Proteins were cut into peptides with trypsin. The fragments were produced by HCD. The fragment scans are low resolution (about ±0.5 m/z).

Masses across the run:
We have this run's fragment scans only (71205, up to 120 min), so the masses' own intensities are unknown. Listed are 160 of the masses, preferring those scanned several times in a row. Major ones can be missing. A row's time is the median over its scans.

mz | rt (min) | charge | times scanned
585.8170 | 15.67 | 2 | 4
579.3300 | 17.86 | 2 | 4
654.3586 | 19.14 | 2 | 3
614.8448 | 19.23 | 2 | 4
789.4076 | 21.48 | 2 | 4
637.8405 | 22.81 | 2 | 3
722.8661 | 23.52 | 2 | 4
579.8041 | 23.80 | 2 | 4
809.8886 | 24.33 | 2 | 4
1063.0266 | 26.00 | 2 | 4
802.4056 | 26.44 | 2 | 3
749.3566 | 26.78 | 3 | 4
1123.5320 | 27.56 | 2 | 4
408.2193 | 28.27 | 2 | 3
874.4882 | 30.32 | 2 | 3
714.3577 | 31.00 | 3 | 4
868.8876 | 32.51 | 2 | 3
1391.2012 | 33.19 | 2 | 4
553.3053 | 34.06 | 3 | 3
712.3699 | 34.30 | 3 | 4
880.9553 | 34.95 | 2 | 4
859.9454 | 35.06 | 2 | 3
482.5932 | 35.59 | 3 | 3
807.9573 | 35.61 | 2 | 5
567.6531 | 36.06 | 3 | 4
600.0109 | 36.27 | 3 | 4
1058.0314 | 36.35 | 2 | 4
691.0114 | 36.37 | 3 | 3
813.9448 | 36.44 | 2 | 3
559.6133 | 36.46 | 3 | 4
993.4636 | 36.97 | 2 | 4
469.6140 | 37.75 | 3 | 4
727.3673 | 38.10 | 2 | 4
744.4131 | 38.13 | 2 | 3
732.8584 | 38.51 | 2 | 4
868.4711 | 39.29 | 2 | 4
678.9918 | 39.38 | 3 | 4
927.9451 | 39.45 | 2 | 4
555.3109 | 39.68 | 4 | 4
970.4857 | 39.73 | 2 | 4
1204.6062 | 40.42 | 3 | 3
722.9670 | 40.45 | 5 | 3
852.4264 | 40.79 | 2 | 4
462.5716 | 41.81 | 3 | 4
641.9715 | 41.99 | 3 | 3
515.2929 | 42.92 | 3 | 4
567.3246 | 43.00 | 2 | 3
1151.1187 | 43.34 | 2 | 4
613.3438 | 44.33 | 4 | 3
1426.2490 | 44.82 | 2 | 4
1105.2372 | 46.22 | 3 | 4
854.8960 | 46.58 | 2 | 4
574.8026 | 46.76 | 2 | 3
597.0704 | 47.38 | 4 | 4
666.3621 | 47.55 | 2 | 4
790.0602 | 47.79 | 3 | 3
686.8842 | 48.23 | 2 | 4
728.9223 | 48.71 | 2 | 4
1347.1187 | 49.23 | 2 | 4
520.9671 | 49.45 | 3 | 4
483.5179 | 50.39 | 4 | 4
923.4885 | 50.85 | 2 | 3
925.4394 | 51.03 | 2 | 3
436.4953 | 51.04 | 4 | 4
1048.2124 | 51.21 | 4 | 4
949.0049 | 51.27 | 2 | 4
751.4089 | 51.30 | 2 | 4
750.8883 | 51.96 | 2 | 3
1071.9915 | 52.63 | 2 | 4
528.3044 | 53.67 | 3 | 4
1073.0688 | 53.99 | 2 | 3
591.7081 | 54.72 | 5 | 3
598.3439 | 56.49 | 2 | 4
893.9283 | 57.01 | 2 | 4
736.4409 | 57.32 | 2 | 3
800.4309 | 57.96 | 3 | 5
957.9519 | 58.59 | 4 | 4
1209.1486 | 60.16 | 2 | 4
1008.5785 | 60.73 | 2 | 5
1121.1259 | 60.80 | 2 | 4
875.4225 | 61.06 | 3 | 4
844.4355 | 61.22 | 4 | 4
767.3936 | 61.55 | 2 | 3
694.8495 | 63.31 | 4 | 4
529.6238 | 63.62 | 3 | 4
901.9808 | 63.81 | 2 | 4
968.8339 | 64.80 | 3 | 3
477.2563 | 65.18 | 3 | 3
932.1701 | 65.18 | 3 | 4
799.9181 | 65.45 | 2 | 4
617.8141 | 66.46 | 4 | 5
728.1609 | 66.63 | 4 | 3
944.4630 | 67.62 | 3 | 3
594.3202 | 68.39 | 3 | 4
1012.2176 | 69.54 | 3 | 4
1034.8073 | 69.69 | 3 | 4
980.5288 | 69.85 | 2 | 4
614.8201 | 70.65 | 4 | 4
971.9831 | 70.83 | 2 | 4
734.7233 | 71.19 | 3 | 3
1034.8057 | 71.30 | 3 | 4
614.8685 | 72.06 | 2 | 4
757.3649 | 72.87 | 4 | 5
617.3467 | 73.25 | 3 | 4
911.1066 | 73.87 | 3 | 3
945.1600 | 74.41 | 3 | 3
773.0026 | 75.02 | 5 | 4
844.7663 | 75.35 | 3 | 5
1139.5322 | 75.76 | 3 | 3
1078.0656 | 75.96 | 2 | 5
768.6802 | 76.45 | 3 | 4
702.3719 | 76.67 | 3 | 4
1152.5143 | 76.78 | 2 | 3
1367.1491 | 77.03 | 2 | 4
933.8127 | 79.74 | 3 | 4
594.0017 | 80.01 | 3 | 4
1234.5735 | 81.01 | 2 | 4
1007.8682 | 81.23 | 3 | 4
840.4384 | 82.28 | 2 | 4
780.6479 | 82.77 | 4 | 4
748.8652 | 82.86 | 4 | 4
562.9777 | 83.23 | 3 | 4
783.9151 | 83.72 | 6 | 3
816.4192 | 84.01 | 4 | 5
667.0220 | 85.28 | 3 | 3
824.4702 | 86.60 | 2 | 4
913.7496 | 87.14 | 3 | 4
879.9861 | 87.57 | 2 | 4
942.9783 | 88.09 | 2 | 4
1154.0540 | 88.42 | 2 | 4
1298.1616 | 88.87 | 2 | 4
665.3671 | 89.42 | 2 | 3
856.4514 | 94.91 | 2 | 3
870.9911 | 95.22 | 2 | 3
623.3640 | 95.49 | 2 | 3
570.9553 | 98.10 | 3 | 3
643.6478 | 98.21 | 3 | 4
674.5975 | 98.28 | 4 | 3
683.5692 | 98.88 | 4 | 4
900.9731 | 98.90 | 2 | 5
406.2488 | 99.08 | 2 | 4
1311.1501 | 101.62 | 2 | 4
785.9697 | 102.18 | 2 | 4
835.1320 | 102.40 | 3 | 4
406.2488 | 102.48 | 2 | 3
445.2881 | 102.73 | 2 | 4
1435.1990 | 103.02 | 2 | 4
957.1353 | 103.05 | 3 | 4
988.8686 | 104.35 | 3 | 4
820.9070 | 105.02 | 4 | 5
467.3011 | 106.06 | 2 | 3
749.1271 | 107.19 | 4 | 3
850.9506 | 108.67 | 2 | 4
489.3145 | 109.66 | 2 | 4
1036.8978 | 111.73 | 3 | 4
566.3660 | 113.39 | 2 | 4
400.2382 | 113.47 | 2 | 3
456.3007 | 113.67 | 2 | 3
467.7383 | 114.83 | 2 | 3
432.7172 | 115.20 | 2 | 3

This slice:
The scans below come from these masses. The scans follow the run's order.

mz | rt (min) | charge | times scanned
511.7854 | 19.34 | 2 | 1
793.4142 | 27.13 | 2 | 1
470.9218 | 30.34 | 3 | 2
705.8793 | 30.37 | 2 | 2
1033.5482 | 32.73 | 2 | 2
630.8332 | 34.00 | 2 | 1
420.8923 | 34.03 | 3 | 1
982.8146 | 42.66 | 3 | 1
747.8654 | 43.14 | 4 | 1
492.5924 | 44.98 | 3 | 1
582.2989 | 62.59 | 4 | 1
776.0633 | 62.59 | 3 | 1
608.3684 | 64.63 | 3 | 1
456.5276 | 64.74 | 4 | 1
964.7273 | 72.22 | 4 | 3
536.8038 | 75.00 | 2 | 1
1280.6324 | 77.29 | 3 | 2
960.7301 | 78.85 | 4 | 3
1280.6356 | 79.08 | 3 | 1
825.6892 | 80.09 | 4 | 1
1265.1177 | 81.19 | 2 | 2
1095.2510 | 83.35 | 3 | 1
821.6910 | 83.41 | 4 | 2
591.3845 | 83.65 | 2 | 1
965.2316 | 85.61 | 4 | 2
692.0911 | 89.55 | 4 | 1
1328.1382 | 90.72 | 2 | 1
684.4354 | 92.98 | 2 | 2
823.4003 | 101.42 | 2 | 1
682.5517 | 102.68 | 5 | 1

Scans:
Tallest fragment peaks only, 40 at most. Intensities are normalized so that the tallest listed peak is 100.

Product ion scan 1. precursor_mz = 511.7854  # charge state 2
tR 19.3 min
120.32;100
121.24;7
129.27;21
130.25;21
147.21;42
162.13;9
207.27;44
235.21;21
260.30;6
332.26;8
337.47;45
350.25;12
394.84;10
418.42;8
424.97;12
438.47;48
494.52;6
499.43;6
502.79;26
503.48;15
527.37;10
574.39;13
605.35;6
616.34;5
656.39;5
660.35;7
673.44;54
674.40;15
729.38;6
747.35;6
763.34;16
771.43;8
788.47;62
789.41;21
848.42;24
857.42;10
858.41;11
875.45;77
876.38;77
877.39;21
Best match: FSDVRTGLK
Estimated probability: 99%
Fragment ions:
147.21 → y1
207.27 → a2
235.21 → b2
260.30 → y2
332.26 → b3-H2O
337.47 → y6++
350.25 → b3
394.84 → y7++
418.42 → y4
438.47 → y8++
502.79 → p-H2O++
574.39 → y5
605.35 → b5
656.39 → y6-NH3
673.44 → y6
674.40 → y6 iso1
763.34 → b7
771.43 → y7-NH3
788.47 → y7
789.41 → y7 iso1
848.42 → a8
857.42 → y8-H2O
858.41 → b8-H2O or y8-NH3
875.45 → y8

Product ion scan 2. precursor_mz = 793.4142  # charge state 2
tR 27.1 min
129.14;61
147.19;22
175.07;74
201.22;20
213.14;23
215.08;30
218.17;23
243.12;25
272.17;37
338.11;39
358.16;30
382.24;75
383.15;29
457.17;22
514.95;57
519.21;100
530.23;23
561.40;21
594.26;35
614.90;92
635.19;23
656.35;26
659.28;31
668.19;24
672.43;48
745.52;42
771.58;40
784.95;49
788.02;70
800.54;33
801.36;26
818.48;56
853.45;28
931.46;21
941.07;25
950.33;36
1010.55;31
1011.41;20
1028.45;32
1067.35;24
Best match: IEDVTPIPSDSTRR
Estimated probability: 95%
Fragment ions:
175.07 → y1
215.08 → a2
243.12 → b2
358.16 → b3
457.17 → b4
514.95 → y9++
519.21 → y4
530.23 → a5
614.90 → y11++
672.43 → y12++
818.48 → y7
931.46 → y8
1028.45 → y9
1067.35 → b10

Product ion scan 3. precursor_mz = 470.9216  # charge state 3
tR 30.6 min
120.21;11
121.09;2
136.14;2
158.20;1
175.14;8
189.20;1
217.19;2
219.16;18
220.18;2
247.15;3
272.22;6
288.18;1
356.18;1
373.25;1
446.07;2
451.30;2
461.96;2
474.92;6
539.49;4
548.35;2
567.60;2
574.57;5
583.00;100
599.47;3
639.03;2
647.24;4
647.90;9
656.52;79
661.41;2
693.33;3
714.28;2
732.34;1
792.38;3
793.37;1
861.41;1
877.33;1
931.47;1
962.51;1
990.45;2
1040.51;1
Best match: VFSERVNQYLR
Estimated probability: 99%
Fragment ions:
120.21 → imm. F
136.14 → imm. Y
175.14 → y1
219.16 → a2
247.15 → b2
451.30 → y3
474.92 → y7++
539.49 → y8++
583.00 → y9++
647.24 → y10-H2O++
656.52 → y10++
693.33 → y5
792.38 → y6
793.37 → y6 iso1

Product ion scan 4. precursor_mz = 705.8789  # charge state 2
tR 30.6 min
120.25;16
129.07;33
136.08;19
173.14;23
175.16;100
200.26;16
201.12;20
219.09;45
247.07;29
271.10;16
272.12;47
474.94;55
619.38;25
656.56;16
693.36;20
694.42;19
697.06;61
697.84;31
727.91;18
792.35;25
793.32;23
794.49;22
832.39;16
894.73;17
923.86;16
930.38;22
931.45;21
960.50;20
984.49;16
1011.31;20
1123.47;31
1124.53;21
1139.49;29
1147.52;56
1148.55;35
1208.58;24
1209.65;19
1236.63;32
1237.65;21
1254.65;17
The same neutral mass as scan 3, at another charge and at about the same time. Recurring here: that scan's b2, y1, y5, y6, y7++ and y10++.
Best match: VFSERVNQYLR
Estimated probability: 99%
Fragment ions:
120.25 → imm. F
136.08 → imm. Y
175.16 → y1
219.09 → a2
247.07 → b2
271.10 → y2-NH3
474.94 → y7++
619.38 → b5
656.56 → y10++
693.36 → y5
697.06 → p-H2O++
792.35 → y6
832.39 → b7
960.50 → b8
1123.47 → b9
1124.53 → b9 iso1
1208.58 → a10
1236.63 → b10
1237.65 → b10 iso1

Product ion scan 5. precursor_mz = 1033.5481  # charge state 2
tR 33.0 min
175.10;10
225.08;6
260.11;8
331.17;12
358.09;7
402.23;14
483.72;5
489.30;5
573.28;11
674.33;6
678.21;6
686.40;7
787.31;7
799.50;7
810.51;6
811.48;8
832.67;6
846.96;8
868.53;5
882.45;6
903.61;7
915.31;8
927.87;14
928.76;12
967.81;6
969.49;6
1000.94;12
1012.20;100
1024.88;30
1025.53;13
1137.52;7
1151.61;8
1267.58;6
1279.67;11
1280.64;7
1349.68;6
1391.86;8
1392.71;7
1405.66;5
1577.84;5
Best match: MQAASGQLQQSHLLK[+43.0058]QVR
Estimated probability: 85%
Fragment ions:
175.10 → y1
260.11 → b2
331.17 → b3
402.23 → y3 or b4
489.30 → b5
573.28 → y4
674.33 → b7
686.40 → y5
787.31 → b8
799.50 → y6
868.53 → y15++
915.31 → b9
1024.88 → p-H2O++
1151.61 → y9
1267.58 → b12
1279.67 → y10
1280.64 → y10 iso1
1577.84 → y13

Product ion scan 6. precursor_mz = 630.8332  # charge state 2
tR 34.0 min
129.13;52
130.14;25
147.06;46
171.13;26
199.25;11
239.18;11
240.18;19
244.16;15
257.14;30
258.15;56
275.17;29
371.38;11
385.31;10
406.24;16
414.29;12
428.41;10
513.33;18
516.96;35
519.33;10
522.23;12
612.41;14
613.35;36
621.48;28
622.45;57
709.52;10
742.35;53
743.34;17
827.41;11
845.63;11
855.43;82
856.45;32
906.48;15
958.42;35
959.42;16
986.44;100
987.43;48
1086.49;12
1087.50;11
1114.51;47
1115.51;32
Best match: LDRIDELMQK
Estimated probability: 99%
Fragment ions:
129.13 → y1-H2O
147.06 → y1
257.14 → y2-H2O
258.15 → y2-NH3
275.17 → y2
385.31 → b3
406.24 → y3
428.41 → b7++
516.96 → y8++
519.33 → y4
613.35 → b5
742.35 → b6
743.34 → b6 iso1
827.41 → a7
855.43 → b7
856.45 → b7 iso1
986.44 → b8
987.43 → b8 iso1
1086.49 → a9
1114.51 → b9
1115.51 → b9 iso1

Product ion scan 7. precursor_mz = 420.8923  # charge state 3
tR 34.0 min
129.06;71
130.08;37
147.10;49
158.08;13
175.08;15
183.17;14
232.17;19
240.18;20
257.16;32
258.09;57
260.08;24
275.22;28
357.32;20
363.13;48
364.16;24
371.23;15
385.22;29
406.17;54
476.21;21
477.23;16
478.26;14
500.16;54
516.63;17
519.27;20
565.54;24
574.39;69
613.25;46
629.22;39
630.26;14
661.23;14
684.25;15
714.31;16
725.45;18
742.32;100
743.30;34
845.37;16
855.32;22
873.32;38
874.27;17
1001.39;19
The same neutral mass as scan 6, at another charge and at about the same time. Recurring here: scan 6's b5, b6, b7, y1, y2, y3, y4 and y8++.
Best match: LDRIDELMQK
Estimated probability: 99%
Fragment ions:
129.06 → y1-H2O
147.10 → y1
257.16 → y2-H2O
258.09 → y2-NH3
260.08 → y4++
275.22 → y2
385.22 → b3
406.17 → y3
516.63 → y8++
519.27 → y4
574.39 → y9++
613.25 → b5
742.32 → b6
743.30 → b6 iso1
855.32 → b7

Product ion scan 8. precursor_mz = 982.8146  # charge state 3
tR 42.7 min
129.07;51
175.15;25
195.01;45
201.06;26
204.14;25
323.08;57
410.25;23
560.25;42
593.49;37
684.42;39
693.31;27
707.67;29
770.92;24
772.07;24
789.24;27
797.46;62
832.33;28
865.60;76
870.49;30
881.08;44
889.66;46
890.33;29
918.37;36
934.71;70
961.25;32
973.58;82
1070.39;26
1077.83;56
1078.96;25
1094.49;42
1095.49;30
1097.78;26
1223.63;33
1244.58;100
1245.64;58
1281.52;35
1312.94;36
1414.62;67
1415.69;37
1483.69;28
Best match: GHKAGEEFTIDVTFPEEYHAENLKGK
Estimated probability: 90%
Fragment ions:
129.07 → y1-H2O
195.01 → b2
204.14 → y2
323.08 → b3
593.49 → b11++
684.42 → b18+++ or b13-H2O++
693.31 → b13++
707.67 → y12++
832.33 → y14++
918.37 → y24+++
1070.39 → b10
1094.49 → b19++
1312.94 → y23++
1414.62 → y12
1415.69 → y12 iso1

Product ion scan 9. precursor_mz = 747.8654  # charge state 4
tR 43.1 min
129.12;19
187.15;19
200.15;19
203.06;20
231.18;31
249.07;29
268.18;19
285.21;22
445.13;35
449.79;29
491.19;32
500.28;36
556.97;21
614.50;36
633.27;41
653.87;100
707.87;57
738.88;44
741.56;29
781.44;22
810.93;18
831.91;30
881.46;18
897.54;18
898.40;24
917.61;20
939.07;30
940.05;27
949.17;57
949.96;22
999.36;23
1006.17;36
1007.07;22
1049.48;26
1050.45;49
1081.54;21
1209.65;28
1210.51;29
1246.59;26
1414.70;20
Best match: GHK[+42.0106]AGEEFTIDVTFPEEYHAENLKGK
Estimated probability: 20%
Other contenders: [+42.0106]-GHKAGEEFTIDVTFPEEYHAENLKGK (5%)
Fragment ions, taking the likeliest candidate:
129.12 → y1-H2O
445.13 → y4
449.79 → b8++
500.28 → b9++
556.97 → b10++
614.50 → b11++
707.87 → y12++
781.44 → y13++
810.93 → b21+++
831.91 → y14++
881.46 → y15++
898.40 → b8
939.07 → y16++
999.36 → b9
1210.51 → b11-NH3
1414.70 → y12

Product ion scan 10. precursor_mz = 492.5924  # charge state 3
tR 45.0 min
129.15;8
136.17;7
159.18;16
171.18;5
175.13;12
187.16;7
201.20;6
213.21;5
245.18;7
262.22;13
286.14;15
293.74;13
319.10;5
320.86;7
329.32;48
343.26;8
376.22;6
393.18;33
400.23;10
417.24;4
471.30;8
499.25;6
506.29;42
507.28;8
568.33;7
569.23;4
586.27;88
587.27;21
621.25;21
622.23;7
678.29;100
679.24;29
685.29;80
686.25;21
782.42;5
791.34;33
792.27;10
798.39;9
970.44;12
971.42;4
Best match: SVRQDVLGDLMSR
Estimated probability: 99%
Fragment ions:
159.18 → a2
175.13 → y1
187.16 → b2
245.18 → y2-NH3
262.22 → y2
293.74 → b5++
376.22 → y3-NH3
393.18 → y3
471.30 → b4
506.29 → y4
507.28 → y4 iso1
568.33 → b5-H2O
586.27 → b5
587.27 → b5 iso1
621.25 → y5
622.23 → y5 iso1
678.29 → y6
679.24 → y6 iso1
685.29 → b6
686.25 → b6 iso1
791.34 → y7
792.27 → y7 iso1
798.39 → b7
970.44 → b9
971.42 → b9 iso1

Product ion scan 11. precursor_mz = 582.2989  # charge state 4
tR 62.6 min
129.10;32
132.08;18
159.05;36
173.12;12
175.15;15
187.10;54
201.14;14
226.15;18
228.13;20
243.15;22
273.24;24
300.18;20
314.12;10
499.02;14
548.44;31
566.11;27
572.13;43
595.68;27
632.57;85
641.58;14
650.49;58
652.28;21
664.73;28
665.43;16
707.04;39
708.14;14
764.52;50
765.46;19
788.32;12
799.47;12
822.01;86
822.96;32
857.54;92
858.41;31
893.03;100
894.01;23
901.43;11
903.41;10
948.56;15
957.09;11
Best match: DALNQAADDLNQRLQDLKER
Estimated probability: 99%
Fragment ions:
159.05 → a2
175.15 → y1
187.10 → b2
273.24 → y4++
300.18 → b3
548.44 → y13+++
572.13 → y14+++
595.68 → y15+++
641.58 → y10-H2O++
650.49 → y10++
707.04 → y11++
764.52 → y12++
788.32 → y6
799.47 → b8
822.01 → y13++
857.54 → y14++
893.03 → y15++
901.43 → y7
957.09 → y16++

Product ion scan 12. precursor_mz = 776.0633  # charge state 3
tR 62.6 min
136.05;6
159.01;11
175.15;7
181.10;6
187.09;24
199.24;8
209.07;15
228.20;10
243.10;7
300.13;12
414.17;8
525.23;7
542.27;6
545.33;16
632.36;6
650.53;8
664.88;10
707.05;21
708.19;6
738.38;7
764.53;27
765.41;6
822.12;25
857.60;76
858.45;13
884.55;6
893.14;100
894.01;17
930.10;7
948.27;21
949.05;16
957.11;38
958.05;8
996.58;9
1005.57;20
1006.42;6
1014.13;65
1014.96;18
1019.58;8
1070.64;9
Same neutral mass as scan 11, at another charge and at about the same time. Shared peaks include that scan's y1, y10++, y11++, y12++, y13++, y14++, y15++ and y16++.
Best match: DALNQAADDLNQRLQDLKER
Estimated probability: 99%
Fragment ions:
159.01 → a2
175.15 → y1
187.09 → b2
300.13 → b3
414.17 → b4
525.23 → b5-NH3
542.27 → b5
545.33 → y4
650.53 → y10++
707.05 → y11++
764.53 → y12++
822.12 → y13++
857.60 → y14++
893.14 → y15++
948.27 → b17++ or y16-H2O++
957.11 → y16++
1014.13 → y17++
1070.64 → y18++

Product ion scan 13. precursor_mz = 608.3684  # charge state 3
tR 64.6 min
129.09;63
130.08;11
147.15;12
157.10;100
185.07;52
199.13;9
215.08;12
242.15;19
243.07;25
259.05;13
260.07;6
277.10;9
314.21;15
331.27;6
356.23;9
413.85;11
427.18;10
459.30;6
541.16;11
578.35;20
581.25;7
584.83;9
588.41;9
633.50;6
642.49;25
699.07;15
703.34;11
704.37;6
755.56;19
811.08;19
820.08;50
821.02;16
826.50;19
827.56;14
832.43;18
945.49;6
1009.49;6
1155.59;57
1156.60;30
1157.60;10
Best match: ALELLKPLLEDEKALK
Estimated probability: 99%
Fragment ions:
129.09 → y1-H2O
147.15 → y1
157.10 → a2
185.07 → b2
242.15 → y2-H2O
243.07 → y2-NH3
314.21 → b3 or y3-NH3
331.27 → y3
427.18 → b4
459.30 → y4
578.35 → y10++
584.83 → y15+++
588.41 → y5
633.50 → y11-H2O++
642.49 → y11++
699.07 → y12++
703.34 → y6
704.37 → y6 iso1
755.56 → y13++
811.08 → y14-H2O++
820.08 → y14++
832.43 → y7
945.49 → y8
1155.59 → y10
1156.60 → y10 iso1

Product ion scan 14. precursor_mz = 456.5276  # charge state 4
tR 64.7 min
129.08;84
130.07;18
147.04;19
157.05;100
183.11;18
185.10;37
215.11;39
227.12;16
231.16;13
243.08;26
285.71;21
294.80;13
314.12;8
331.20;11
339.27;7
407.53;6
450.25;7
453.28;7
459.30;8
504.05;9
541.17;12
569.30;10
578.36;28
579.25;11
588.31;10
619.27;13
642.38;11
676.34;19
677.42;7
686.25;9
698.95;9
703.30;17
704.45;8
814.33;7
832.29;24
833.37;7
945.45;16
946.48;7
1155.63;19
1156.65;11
The same neutral mass as scan 13, at another charge and at about the same time. Recurring here: scan 13's y5, y6, y7, y8, y10, y10++, y11++ and y12++.
Best match: ALELLKPLLEDEKALK
Estimated probability: 99%
Fragment ions:
129.08 → y1-H2O
147.04 → y1
157.05 → a2
185.10 → b2
243.08 → y2-NH3
294.80 → y5++
314.12 → b3
331.20 → y3
459.30 → y4
504.05 → y13+++
569.30 → y10-H2O++
578.36 → y10++
588.31 → y5
642.38 → y11++
686.25 → y6-NH3
698.95 → y12++
703.30 → y6
704.45 → y6 iso1
814.33 → y7-H2O
832.29 → y7
833.37 → y7 iso1
945.45 → y8
946.48 → y8 iso1
1155.63 → y10
1156.65 → y10 iso1

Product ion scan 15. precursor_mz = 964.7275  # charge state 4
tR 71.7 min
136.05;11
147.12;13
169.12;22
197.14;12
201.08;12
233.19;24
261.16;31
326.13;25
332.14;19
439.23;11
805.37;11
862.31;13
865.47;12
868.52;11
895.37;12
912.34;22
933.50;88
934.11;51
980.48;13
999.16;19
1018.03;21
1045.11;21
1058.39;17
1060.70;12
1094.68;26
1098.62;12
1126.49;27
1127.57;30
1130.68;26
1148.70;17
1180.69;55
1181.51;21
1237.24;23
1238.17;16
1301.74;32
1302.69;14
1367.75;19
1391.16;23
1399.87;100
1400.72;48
Best match: FLAETDQGPVPVEITAVEDDHVVVD[-18.0106]GNHM[+15.9949]LAGQNLK
Estimated probability: 20%
Other contenders: FLAETDQGPVPVEITAVED[-18.0106]DHVVVDGNHM[+15.9949]LAGQNLK (5%); FLAETDQGPVPVEITAVEDD[-18.0106]HVVVDGNHM[+15.9949]LAGQNLK (5%)
Fragment ions, taking the likeliest candidate:
147.12 → y1
233.19 → a2
261.16 → b2
332.14 → b3
805.37 → b7
862.31 → b8
865.47 → y16++
933.50 → y26+++
980.48 → y18++
999.16 → y28+++
1018.03 → y29+++
1045.11 → y19++
1058.39 → b10
1060.70 → y30+++
1094.68 → y20++
1127.57 → a11
1180.69 → y22++
1237.24 → y23++ or y35+++
1301.74 → y24++
1391.16 → y26-NH3++ or y26-H2O++
1399.87 → y26++

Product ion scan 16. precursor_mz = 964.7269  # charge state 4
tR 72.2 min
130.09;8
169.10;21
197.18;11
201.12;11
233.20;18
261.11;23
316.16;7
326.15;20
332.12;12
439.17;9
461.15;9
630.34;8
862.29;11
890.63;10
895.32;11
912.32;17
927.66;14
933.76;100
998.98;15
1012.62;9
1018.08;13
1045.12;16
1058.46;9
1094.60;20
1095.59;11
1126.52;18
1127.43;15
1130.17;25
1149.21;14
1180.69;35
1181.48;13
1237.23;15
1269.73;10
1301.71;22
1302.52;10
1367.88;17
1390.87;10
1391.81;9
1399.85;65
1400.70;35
Best match: FLAETDQGPVPVEITAVEDDHVVVD[-18.0106]GNHM[+15.9949]LAGQNLK
Estimated probability: 10%
Other contenders: FLAETDQGPVPVEITAVED[-18.0106]DHVVVDGNHM[+15.9949]LAGQNLK (10%); FLAETDQGPVPVEITAVEDD[-18.0106]HVVVDGNHM[+15.9949]LAGQNLK (10%)
Fragment ions, taking the likeliest candidate:
130.09 → y1-NH3
233.20 → a2
261.11 → b2
316.16 → y6++
332.12 → b3
461.15 → b4
630.34 → y6
862.29 → b8
890.63 → y8
933.76 → y26+++
998.98 → y28+++
1018.08 → y29+++
1045.12 → y19++
1058.46 → b10
1094.60 → y20++
1130.17 → y21++
1180.69 → y22++
1237.23 → y23++ or y35+++
1301.71 → y24++
1390.87 → y26-H2O++
1399.85 → y26++

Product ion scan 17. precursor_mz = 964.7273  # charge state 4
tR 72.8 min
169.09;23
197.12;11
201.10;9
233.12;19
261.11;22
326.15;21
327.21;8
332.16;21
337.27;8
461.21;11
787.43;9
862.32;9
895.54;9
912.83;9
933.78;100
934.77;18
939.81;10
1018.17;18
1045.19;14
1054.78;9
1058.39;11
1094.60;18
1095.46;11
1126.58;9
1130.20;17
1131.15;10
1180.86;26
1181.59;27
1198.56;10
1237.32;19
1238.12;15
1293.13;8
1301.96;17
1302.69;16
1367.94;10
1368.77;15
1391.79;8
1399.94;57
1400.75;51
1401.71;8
Best match: FLAETDQGPVPVEITAVED[-18.0106]DHVVVDGNHM[+15.9949]LAGQNLK
Estimated probability: 15%
Other contenders: FLAETDQGPVPVEITAVEDD[-18.0106]HVVVDGNHM[+15.9949]LAGQNLK (15%); FLAETDQGPVPVEITAVEDDHVVVD[-18.0106]GNHM[+15.9949]LAGQNLK (10%)
Fragment ions, taking the likeliest candidate:
233.12 → a2
261.11 → b2
332.16 → b3
461.21 → b4
787.43 → y22+++ or b7-H2O
862.32 → b8
933.78 → y26+++
1018.17 → y29+++
1045.19 → y19++
1058.39 → b10
1094.60 → y20++
1130.20 → y21++
1180.86 → y22++
1181.59 → y11-NH3
1198.56 → y11
1301.96 → y24++
1399.94 → y26++

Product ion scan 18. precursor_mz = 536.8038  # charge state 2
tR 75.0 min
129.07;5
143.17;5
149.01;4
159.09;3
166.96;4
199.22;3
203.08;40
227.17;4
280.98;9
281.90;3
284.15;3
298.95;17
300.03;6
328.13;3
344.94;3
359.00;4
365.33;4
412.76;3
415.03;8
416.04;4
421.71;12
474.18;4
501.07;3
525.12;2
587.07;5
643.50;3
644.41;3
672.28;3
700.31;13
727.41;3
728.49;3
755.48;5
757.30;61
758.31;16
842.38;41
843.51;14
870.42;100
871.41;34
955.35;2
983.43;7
Best match: DSDRILGILA
Estimated probability: 99%
Fragment ions:
203.08 → y2
474.18 → b4
672.28 → a6
700.31 → b6
755.48 → y7
757.30 → b7
758.31 → b7 iso1
842.38 → a8
870.42 → y8 or b8
983.43 → b9

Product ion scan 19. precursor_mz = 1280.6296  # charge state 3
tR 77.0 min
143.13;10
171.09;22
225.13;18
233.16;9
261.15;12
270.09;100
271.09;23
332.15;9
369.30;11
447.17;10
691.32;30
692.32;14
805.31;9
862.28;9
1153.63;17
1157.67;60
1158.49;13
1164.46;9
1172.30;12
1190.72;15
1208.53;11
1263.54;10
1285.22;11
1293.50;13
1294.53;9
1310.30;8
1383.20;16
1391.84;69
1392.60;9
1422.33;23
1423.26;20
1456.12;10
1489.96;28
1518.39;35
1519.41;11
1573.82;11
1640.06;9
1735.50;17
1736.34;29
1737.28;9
Best match: unassigned

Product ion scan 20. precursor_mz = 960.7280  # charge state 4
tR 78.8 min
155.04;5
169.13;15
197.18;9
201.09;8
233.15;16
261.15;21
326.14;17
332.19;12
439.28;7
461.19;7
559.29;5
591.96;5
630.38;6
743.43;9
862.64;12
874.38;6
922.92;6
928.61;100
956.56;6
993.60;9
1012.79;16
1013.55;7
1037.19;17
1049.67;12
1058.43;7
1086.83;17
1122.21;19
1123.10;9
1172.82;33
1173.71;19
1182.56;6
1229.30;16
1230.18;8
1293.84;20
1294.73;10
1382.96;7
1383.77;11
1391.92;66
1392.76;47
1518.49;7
Best match: FLAETDQGPVPVEITAVEDD[-18.0106]HVVVDGNHMLAGQNLK
Estimated probability: 25%
Other contenders: FLAETDQGPVPVEITAVED[-18.0106]DHVVVDGNHMLAGQNLK (25%); FLAETDQGPVPVEITAVEDDHVVVD[-18.0106]GNHMLAGQNLK (25%)
Fragment ions, taking the likeliest candidate:
233.15 → a2
261.15 → b2
332.19 → b3
461.19 → b4
559.29 → y5
591.96 → y11++
630.38 → y6
743.43 → y7
874.38 → y8
928.61 → y26+++
956.56 → p-H2O++++
993.60 → y9-H2O or y28+++
1012.79 → y29+++
1037.19 → y19++
1058.43 → b10
1086.83 → y20++
1122.21 → y21++
1172.82 → y22++
1182.56 → y11
1229.30 → y23++
1293.84 → y24++
1383.77 → b13
1391.92 → y26++
1518.49 → y29++

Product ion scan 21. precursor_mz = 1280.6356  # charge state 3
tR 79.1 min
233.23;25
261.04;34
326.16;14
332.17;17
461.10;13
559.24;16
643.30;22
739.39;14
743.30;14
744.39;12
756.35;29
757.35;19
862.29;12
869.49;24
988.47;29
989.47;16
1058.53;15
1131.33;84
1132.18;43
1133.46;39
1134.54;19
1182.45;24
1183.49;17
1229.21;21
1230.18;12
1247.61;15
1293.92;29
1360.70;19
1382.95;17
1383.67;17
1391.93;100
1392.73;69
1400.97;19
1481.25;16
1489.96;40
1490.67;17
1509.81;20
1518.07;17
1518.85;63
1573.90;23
Best match: FLAETDQGPVPVEITAVEDDHVVVD[-18.0106]GNHMLAGQNLK
Estimated probability: 20%
Other contenders: FLAETDQGPVPVEITAVED[-18.0106]DHVVVDGNHMLAGQNLK (5%); FLAETDQGPVPVEITAVEDD[-18.0106]HVVVDGNHMLAGQNLK (5%)
Fragment ions, taking the likeliest candidate:
233.23 → a2
261.04 → b2
332.17 → b3
461.10 → b4
559.24 → y5
739.39 → y14++
743.30 → y7
862.29 → b8
1058.53 → b10
1182.45 → y11
1183.49 → y11 iso1
1229.21 → y23++
1293.92 → y24++
1360.70 → y13-H2O
1382.95 → y26-H2O++ or y26-NH3++
1383.67 → b13
1391.93 → y26++
1481.25 → y28-NH3++ or y28-H2O++
1489.96 → y28++
1518.07 → y29++

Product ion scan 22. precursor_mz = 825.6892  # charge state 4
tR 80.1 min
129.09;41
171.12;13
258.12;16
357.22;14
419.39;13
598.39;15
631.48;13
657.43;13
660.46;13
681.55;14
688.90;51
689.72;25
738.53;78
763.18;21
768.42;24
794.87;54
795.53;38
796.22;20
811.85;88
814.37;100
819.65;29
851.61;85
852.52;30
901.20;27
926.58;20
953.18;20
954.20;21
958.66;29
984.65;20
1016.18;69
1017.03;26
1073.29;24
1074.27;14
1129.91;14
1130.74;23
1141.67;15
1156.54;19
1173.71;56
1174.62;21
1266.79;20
Best match: VALQDAGLSVSDIDDVILVGGQTRMPM[+15.9949]VQKK
Estimated probability: 55%
Other contenders: VALQDAGLSVSDIDDVILVGGQTRM[+15.9949]PMVQKK (40%)
Fragment ions, taking the likeliest candidate:
129.09 → y1-H2O
171.12 → b2
258.12 → y2-NH3
598.39 → b6
660.46 → y11++
688.90 → y12++
738.53 → y13++
768.42 → b8
794.87 → y14++
851.61 → y15++
901.20 → y16++
926.58 → a10
958.66 → y17++
1016.18 → y18++
1129.91 → y20++
1156.54 → b12
1173.71 → y21++
1266.79 → y23++

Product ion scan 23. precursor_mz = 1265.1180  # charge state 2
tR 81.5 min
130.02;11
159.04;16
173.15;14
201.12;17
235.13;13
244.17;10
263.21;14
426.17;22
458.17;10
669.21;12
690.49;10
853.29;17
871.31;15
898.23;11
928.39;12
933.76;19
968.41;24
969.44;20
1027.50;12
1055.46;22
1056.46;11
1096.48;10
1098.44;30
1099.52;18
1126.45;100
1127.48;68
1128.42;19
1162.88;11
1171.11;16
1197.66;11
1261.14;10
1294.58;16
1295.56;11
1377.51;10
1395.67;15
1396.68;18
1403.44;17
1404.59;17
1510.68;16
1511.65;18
Best match: YVLTGRYDSAPATDGSGTALGWTVA
Estimated probability: 90%
Fragment ions:
159.04 → imm. W
235.13 → a2
263.21 → b2
458.17 → y4-H2O
690.49 → b6
853.29 → b7
968.41 → b8
1055.46 → b9
1056.46 → b9 iso1
1098.44 → a10
1126.45 → b10
1127.48 → b10 iso1
1171.11 → b23++
1294.58 → b12
1295.56 → b12 iso1
1395.67 → b13
1510.68 → b14
1511.65 → b14 iso1

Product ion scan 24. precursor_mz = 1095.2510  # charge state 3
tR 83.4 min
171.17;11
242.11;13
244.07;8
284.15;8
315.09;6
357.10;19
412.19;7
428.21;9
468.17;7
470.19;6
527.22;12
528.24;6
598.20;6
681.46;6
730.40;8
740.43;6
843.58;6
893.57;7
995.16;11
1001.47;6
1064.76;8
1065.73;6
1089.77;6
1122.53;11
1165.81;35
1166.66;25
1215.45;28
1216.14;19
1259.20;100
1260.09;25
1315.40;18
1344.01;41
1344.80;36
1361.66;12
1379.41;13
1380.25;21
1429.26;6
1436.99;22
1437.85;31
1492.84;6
Best match: VALQDAGLSVSDIDDVILVGGQTRMPMVQKK
Estimated probability: 90%
Fragment ions:
171.17 → b2
284.15 → b3
412.19 → b4
428.21 → b9++
527.22 → b5
598.20 → b6
730.40 → y6
740.43 → a8
995.16 → y28-H2O+++ or y28-NH3+++
1064.76 → y19++
1122.53 → y20++
1165.81 → y21++
1215.45 → y22++
1315.40 → y24++
1344.01 → y25++
1379.41 → y26++
1436.99 → y27++

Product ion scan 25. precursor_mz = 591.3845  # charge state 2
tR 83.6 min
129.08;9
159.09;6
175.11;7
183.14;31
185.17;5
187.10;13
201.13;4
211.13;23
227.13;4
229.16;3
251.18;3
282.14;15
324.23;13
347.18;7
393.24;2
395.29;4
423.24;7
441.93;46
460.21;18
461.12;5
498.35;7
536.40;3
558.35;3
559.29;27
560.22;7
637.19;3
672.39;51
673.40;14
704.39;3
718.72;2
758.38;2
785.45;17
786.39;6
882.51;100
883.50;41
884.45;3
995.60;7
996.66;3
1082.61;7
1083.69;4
Best match: VSLPILVLTAR
Estimated probability: 99%
Fragment ions:
159.09 → a2
175.11 → y1
187.10 → b2
229.16 → y2-NH3
282.14 → b3-H2O
347.18 → y3
393.24 → y7++
441.93 → y8++
460.21 → y4
461.12 → y4 iso1
498.35 → y9++
559.29 → y5
560.22 → y5 iso1
672.39 → y6
673.40 → y6 iso1
704.39 → b7-H2O
785.45 → y7
786.39 → y7 iso1
882.51 → y8
883.50 → y8 iso1
995.60 → y9
996.66 → y9 iso1
1082.61 → y10
1083.69 → y10 iso1

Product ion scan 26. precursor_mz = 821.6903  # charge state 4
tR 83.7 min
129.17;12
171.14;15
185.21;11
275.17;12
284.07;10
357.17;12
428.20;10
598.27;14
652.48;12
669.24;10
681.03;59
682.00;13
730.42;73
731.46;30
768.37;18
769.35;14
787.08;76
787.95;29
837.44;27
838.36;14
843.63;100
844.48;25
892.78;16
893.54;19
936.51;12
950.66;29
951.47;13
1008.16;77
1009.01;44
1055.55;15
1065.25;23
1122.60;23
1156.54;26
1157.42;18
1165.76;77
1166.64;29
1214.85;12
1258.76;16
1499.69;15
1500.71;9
The same neutral mass as scan 24, in a different charge state and at about the same time. The peaks in common include that scan's b2, b3, b6, b9++, y6, y20++ and y21++.
Best match: VALQDAGLSVSDIDDVILVGGQTRMPMVQKK
Estimated probability: 99%
Fragment ions:
171.14 → b2
275.17 → y2
284.07 → b3
428.20 → b9++
598.27 → b6
652.48 → y11++
681.03 → y12++
730.42 → y6
731.46 → y6 iso1
768.37 → b8
787.08 → y14++
837.44 → b9-H2O
843.63 → y15++
936.51 → b10-H2O
950.66 → y17++
1008.16 → y18++
1055.55 → y19-H2O++
1122.60 → y20++
1156.54 → b12
1157.42 → b12 iso1
1165.76 → y21++
1258.76 → y23++
1499.69 → b15

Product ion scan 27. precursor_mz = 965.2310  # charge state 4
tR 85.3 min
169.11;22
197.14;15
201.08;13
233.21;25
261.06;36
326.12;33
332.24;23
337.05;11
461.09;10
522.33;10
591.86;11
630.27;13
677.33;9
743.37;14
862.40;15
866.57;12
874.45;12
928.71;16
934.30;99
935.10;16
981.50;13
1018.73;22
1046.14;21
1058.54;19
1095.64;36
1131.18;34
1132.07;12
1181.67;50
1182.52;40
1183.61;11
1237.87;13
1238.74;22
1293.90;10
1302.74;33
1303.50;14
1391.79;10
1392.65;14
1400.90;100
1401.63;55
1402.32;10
Best match: FLAETDQGPVPVEITAVEDDHVVVDGNHMLAGQNLK
Estimated probability: 99%
Fragment ions:
261.06 → b2
332.24 → b3
461.09 → b4
591.86 → y11++
630.27 → y6
677.33 → b6
743.37 → y7
862.40 → b8
866.57 → y16++
874.45 → y8
934.30 → y26+++
981.50 → y18++
1018.73 → y29+++
1046.14 → y19++
1058.54 → b10
1095.64 → y20++
1131.18 → y21++
1181.67 → y22++
1302.74 → y24++
1391.79 → y26-H2O++
1400.90 → y26++

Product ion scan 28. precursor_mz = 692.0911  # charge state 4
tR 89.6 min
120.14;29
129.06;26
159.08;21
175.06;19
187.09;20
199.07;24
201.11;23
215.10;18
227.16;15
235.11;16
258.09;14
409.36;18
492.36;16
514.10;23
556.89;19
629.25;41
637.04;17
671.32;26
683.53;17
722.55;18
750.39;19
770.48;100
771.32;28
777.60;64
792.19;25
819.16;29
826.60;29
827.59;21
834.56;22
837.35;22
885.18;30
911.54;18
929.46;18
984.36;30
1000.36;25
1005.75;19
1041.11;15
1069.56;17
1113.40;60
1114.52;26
Best match: MRVTDFSFELPESLIAHYPMPER
Estimated probability: 99%
Fragment ions:
175.06 → y1
201.11 → y3++
514.10 → y13+++ or y4-H2O
629.25 → y5
750.39 → b6
770.48 → y13++ or b13++
792.19 → y6
837.35 → b7
929.46 → y7
984.36 → b8
1000.36 → y8
1113.40 → b9 or y9

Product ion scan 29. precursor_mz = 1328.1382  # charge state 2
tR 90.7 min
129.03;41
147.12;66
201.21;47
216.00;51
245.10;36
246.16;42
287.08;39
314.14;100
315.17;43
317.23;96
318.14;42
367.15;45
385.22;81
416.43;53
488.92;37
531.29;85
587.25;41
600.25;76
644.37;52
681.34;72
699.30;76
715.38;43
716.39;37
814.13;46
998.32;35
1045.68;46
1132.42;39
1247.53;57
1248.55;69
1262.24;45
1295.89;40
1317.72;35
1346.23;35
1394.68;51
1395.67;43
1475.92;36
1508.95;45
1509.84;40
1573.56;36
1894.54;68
Best match: SLIASQVWDM[+15.9949]NFDSDTNAIDVAVK
Estimated probability: 95%
Fragment ions:
129.03 → y1-H2O
147.12 → y1
201.21 → b2
246.16 → y2
314.14 → b3
317.23 → y3
367.15 → b4-H2O
385.22 → b4
416.43 → y4
531.29 → y5
600.25 → b6
644.37 → y6
681.34 → b7-H2O
699.30 → b7
715.38 → y7
1045.68 → y10
1132.42 → y11
1247.53 → y12
1394.68 → y13
1395.67 → y13 iso1

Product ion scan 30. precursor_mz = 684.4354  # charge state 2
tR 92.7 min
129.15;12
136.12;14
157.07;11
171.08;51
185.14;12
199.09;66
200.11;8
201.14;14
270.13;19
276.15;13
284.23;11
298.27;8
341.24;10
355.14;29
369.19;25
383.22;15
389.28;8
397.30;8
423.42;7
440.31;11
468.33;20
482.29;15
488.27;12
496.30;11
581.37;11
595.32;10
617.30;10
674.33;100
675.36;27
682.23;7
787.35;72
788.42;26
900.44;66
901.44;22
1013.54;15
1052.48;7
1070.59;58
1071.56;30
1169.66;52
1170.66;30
Best match: VVVGLLLGEVIRT
Estimated probability: 99%
Fragment ions:
171.08 → a2
199.09 → b2
270.13 → a3
276.15 → y2
298.27 → b3
355.14 → b4
389.28 → y3
440.31 → a5
468.33 → b5
488.27 → y4
581.37 → b6
617.30 → y5
674.33 → y6
787.35 → y7
788.42 → y7 iso1
900.44 → y8
901.44 → y8 iso1
1013.54 → y9
1052.48 → y10-H2O
1070.59 → y10
1071.56 → y10 iso1
1169.66 → y11
1170.66 → y11 iso1

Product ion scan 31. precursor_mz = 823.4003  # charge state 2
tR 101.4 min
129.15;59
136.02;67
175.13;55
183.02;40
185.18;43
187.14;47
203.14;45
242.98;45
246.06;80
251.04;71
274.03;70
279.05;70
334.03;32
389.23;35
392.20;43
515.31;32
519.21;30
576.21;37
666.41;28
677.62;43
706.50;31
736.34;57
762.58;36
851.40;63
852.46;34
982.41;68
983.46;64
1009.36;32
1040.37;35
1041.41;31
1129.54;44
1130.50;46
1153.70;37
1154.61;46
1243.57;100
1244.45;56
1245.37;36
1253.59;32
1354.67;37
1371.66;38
Best match: SWQNFMDSFITIR via the M+1 peak
Estimated probability: 99%
Fragment ions:
175.13 → y1
246.06 → a2
274.03 → b2
389.23 → y3
736.34 → y6
851.40 → y7
852.46 → y7 iso1
982.41 → y8
1129.54 → y9
1243.57 → y10
1244.45 → y10 iso1
1371.66 → y11

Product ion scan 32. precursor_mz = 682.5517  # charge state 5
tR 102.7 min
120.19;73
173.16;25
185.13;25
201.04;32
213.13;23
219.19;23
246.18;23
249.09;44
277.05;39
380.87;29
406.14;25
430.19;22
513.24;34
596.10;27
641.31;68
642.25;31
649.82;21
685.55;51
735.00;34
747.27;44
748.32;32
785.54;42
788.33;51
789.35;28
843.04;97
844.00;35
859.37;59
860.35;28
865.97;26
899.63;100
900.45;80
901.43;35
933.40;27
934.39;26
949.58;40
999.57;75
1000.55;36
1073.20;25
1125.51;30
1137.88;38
Best match: LRQDQFAFEEFTVLDTVIMGHKELWEVK
Estimated probability: 99%
Fragment ions:
120.19 → imm. F
246.18 → y2
430.19 → b7++
513.24 → b4
641.31 → b5
642.25 → b5 iso1
685.55 → y11++
735.00 → y12++
785.54 → y13++
788.33 → b6
789.35 → b6 iso1
843.04 → y14++
859.37 → b7
860.35 → b7 iso1
899.63 → y15++
999.57 → y17++
1073.20 → y18++
1125.51 → y9
1137.88 → y19++

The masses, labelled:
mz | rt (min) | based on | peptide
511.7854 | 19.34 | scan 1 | FSDVRTGLK
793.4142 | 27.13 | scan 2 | IEDVTPIPSDSTRR
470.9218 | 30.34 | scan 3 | VFSERVNQYLR
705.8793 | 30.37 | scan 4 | VFSERVNQYLR
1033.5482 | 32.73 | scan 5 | MQAASGQLQQSHLLK[+43.0058]QVR
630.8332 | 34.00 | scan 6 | LDRIDELMQK
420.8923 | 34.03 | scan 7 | LDRIDELMQK
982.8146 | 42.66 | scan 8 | GHKAGEEFTIDVTFPEEYHAENLKGK
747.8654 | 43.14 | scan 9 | GHK[+42.0106]AGEEFTIDVTFPEEYHAENLKGK (only a guess)
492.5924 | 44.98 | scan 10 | SVRQDVLGDLMSR
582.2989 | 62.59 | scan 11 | DALNQAADDLNQRLQDLKER
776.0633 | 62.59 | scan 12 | DALNQAADDLNQRLQDLKER
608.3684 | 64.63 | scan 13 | ALELLKPLLEDEKALK
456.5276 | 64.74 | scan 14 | ALELLKPLLEDEKALK
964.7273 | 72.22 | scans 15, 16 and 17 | FLAETDQGPVPVEITAVEDDHVVVD[-18.0106]GNHM[+15.9949]LAGQNLK (only a guess)
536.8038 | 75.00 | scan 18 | DSDRILGILA
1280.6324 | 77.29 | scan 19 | unknown
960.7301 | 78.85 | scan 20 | FLAETDQGPVPVEITAVEDD[-18.0106]HVVVDGNHMLAGQNLK (site uncertain)
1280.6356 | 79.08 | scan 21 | FLAETDQGPVPVEITAVEDDHVVVD[-18.0106]GNHMLAGQNLK (only a guess)
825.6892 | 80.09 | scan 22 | VALQDAGLSVSDIDDVILVGGQTRMPM[+15.9949]VQKK (site uncertain)
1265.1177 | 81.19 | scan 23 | YVLTGRYDSAPATDGSGTALGWTVA
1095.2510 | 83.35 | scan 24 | VALQDAGLSVSDIDDVILVGGQTRMPMVQKK
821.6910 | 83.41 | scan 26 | VALQDAGLSVSDIDDVILVGGQTRMPMVQKK
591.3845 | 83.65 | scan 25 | VSLPILVLTAR
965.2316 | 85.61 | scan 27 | FLAETDQGPVPVEITAVEDDHVVVDGNHMLAGQNLK
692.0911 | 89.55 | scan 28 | MRVTDFSFELPESLIAHYPMPER
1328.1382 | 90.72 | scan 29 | SLIASQVWDM[+15.9949]NFDSDTNAIDVAVK
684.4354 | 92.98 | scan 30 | VVVGLLLGEVIRT
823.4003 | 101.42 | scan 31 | SWQNFMDSFITIR via the M+1 peak
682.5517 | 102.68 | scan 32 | LRQDQFAFEEFTVLDTVIMGHKELWEVK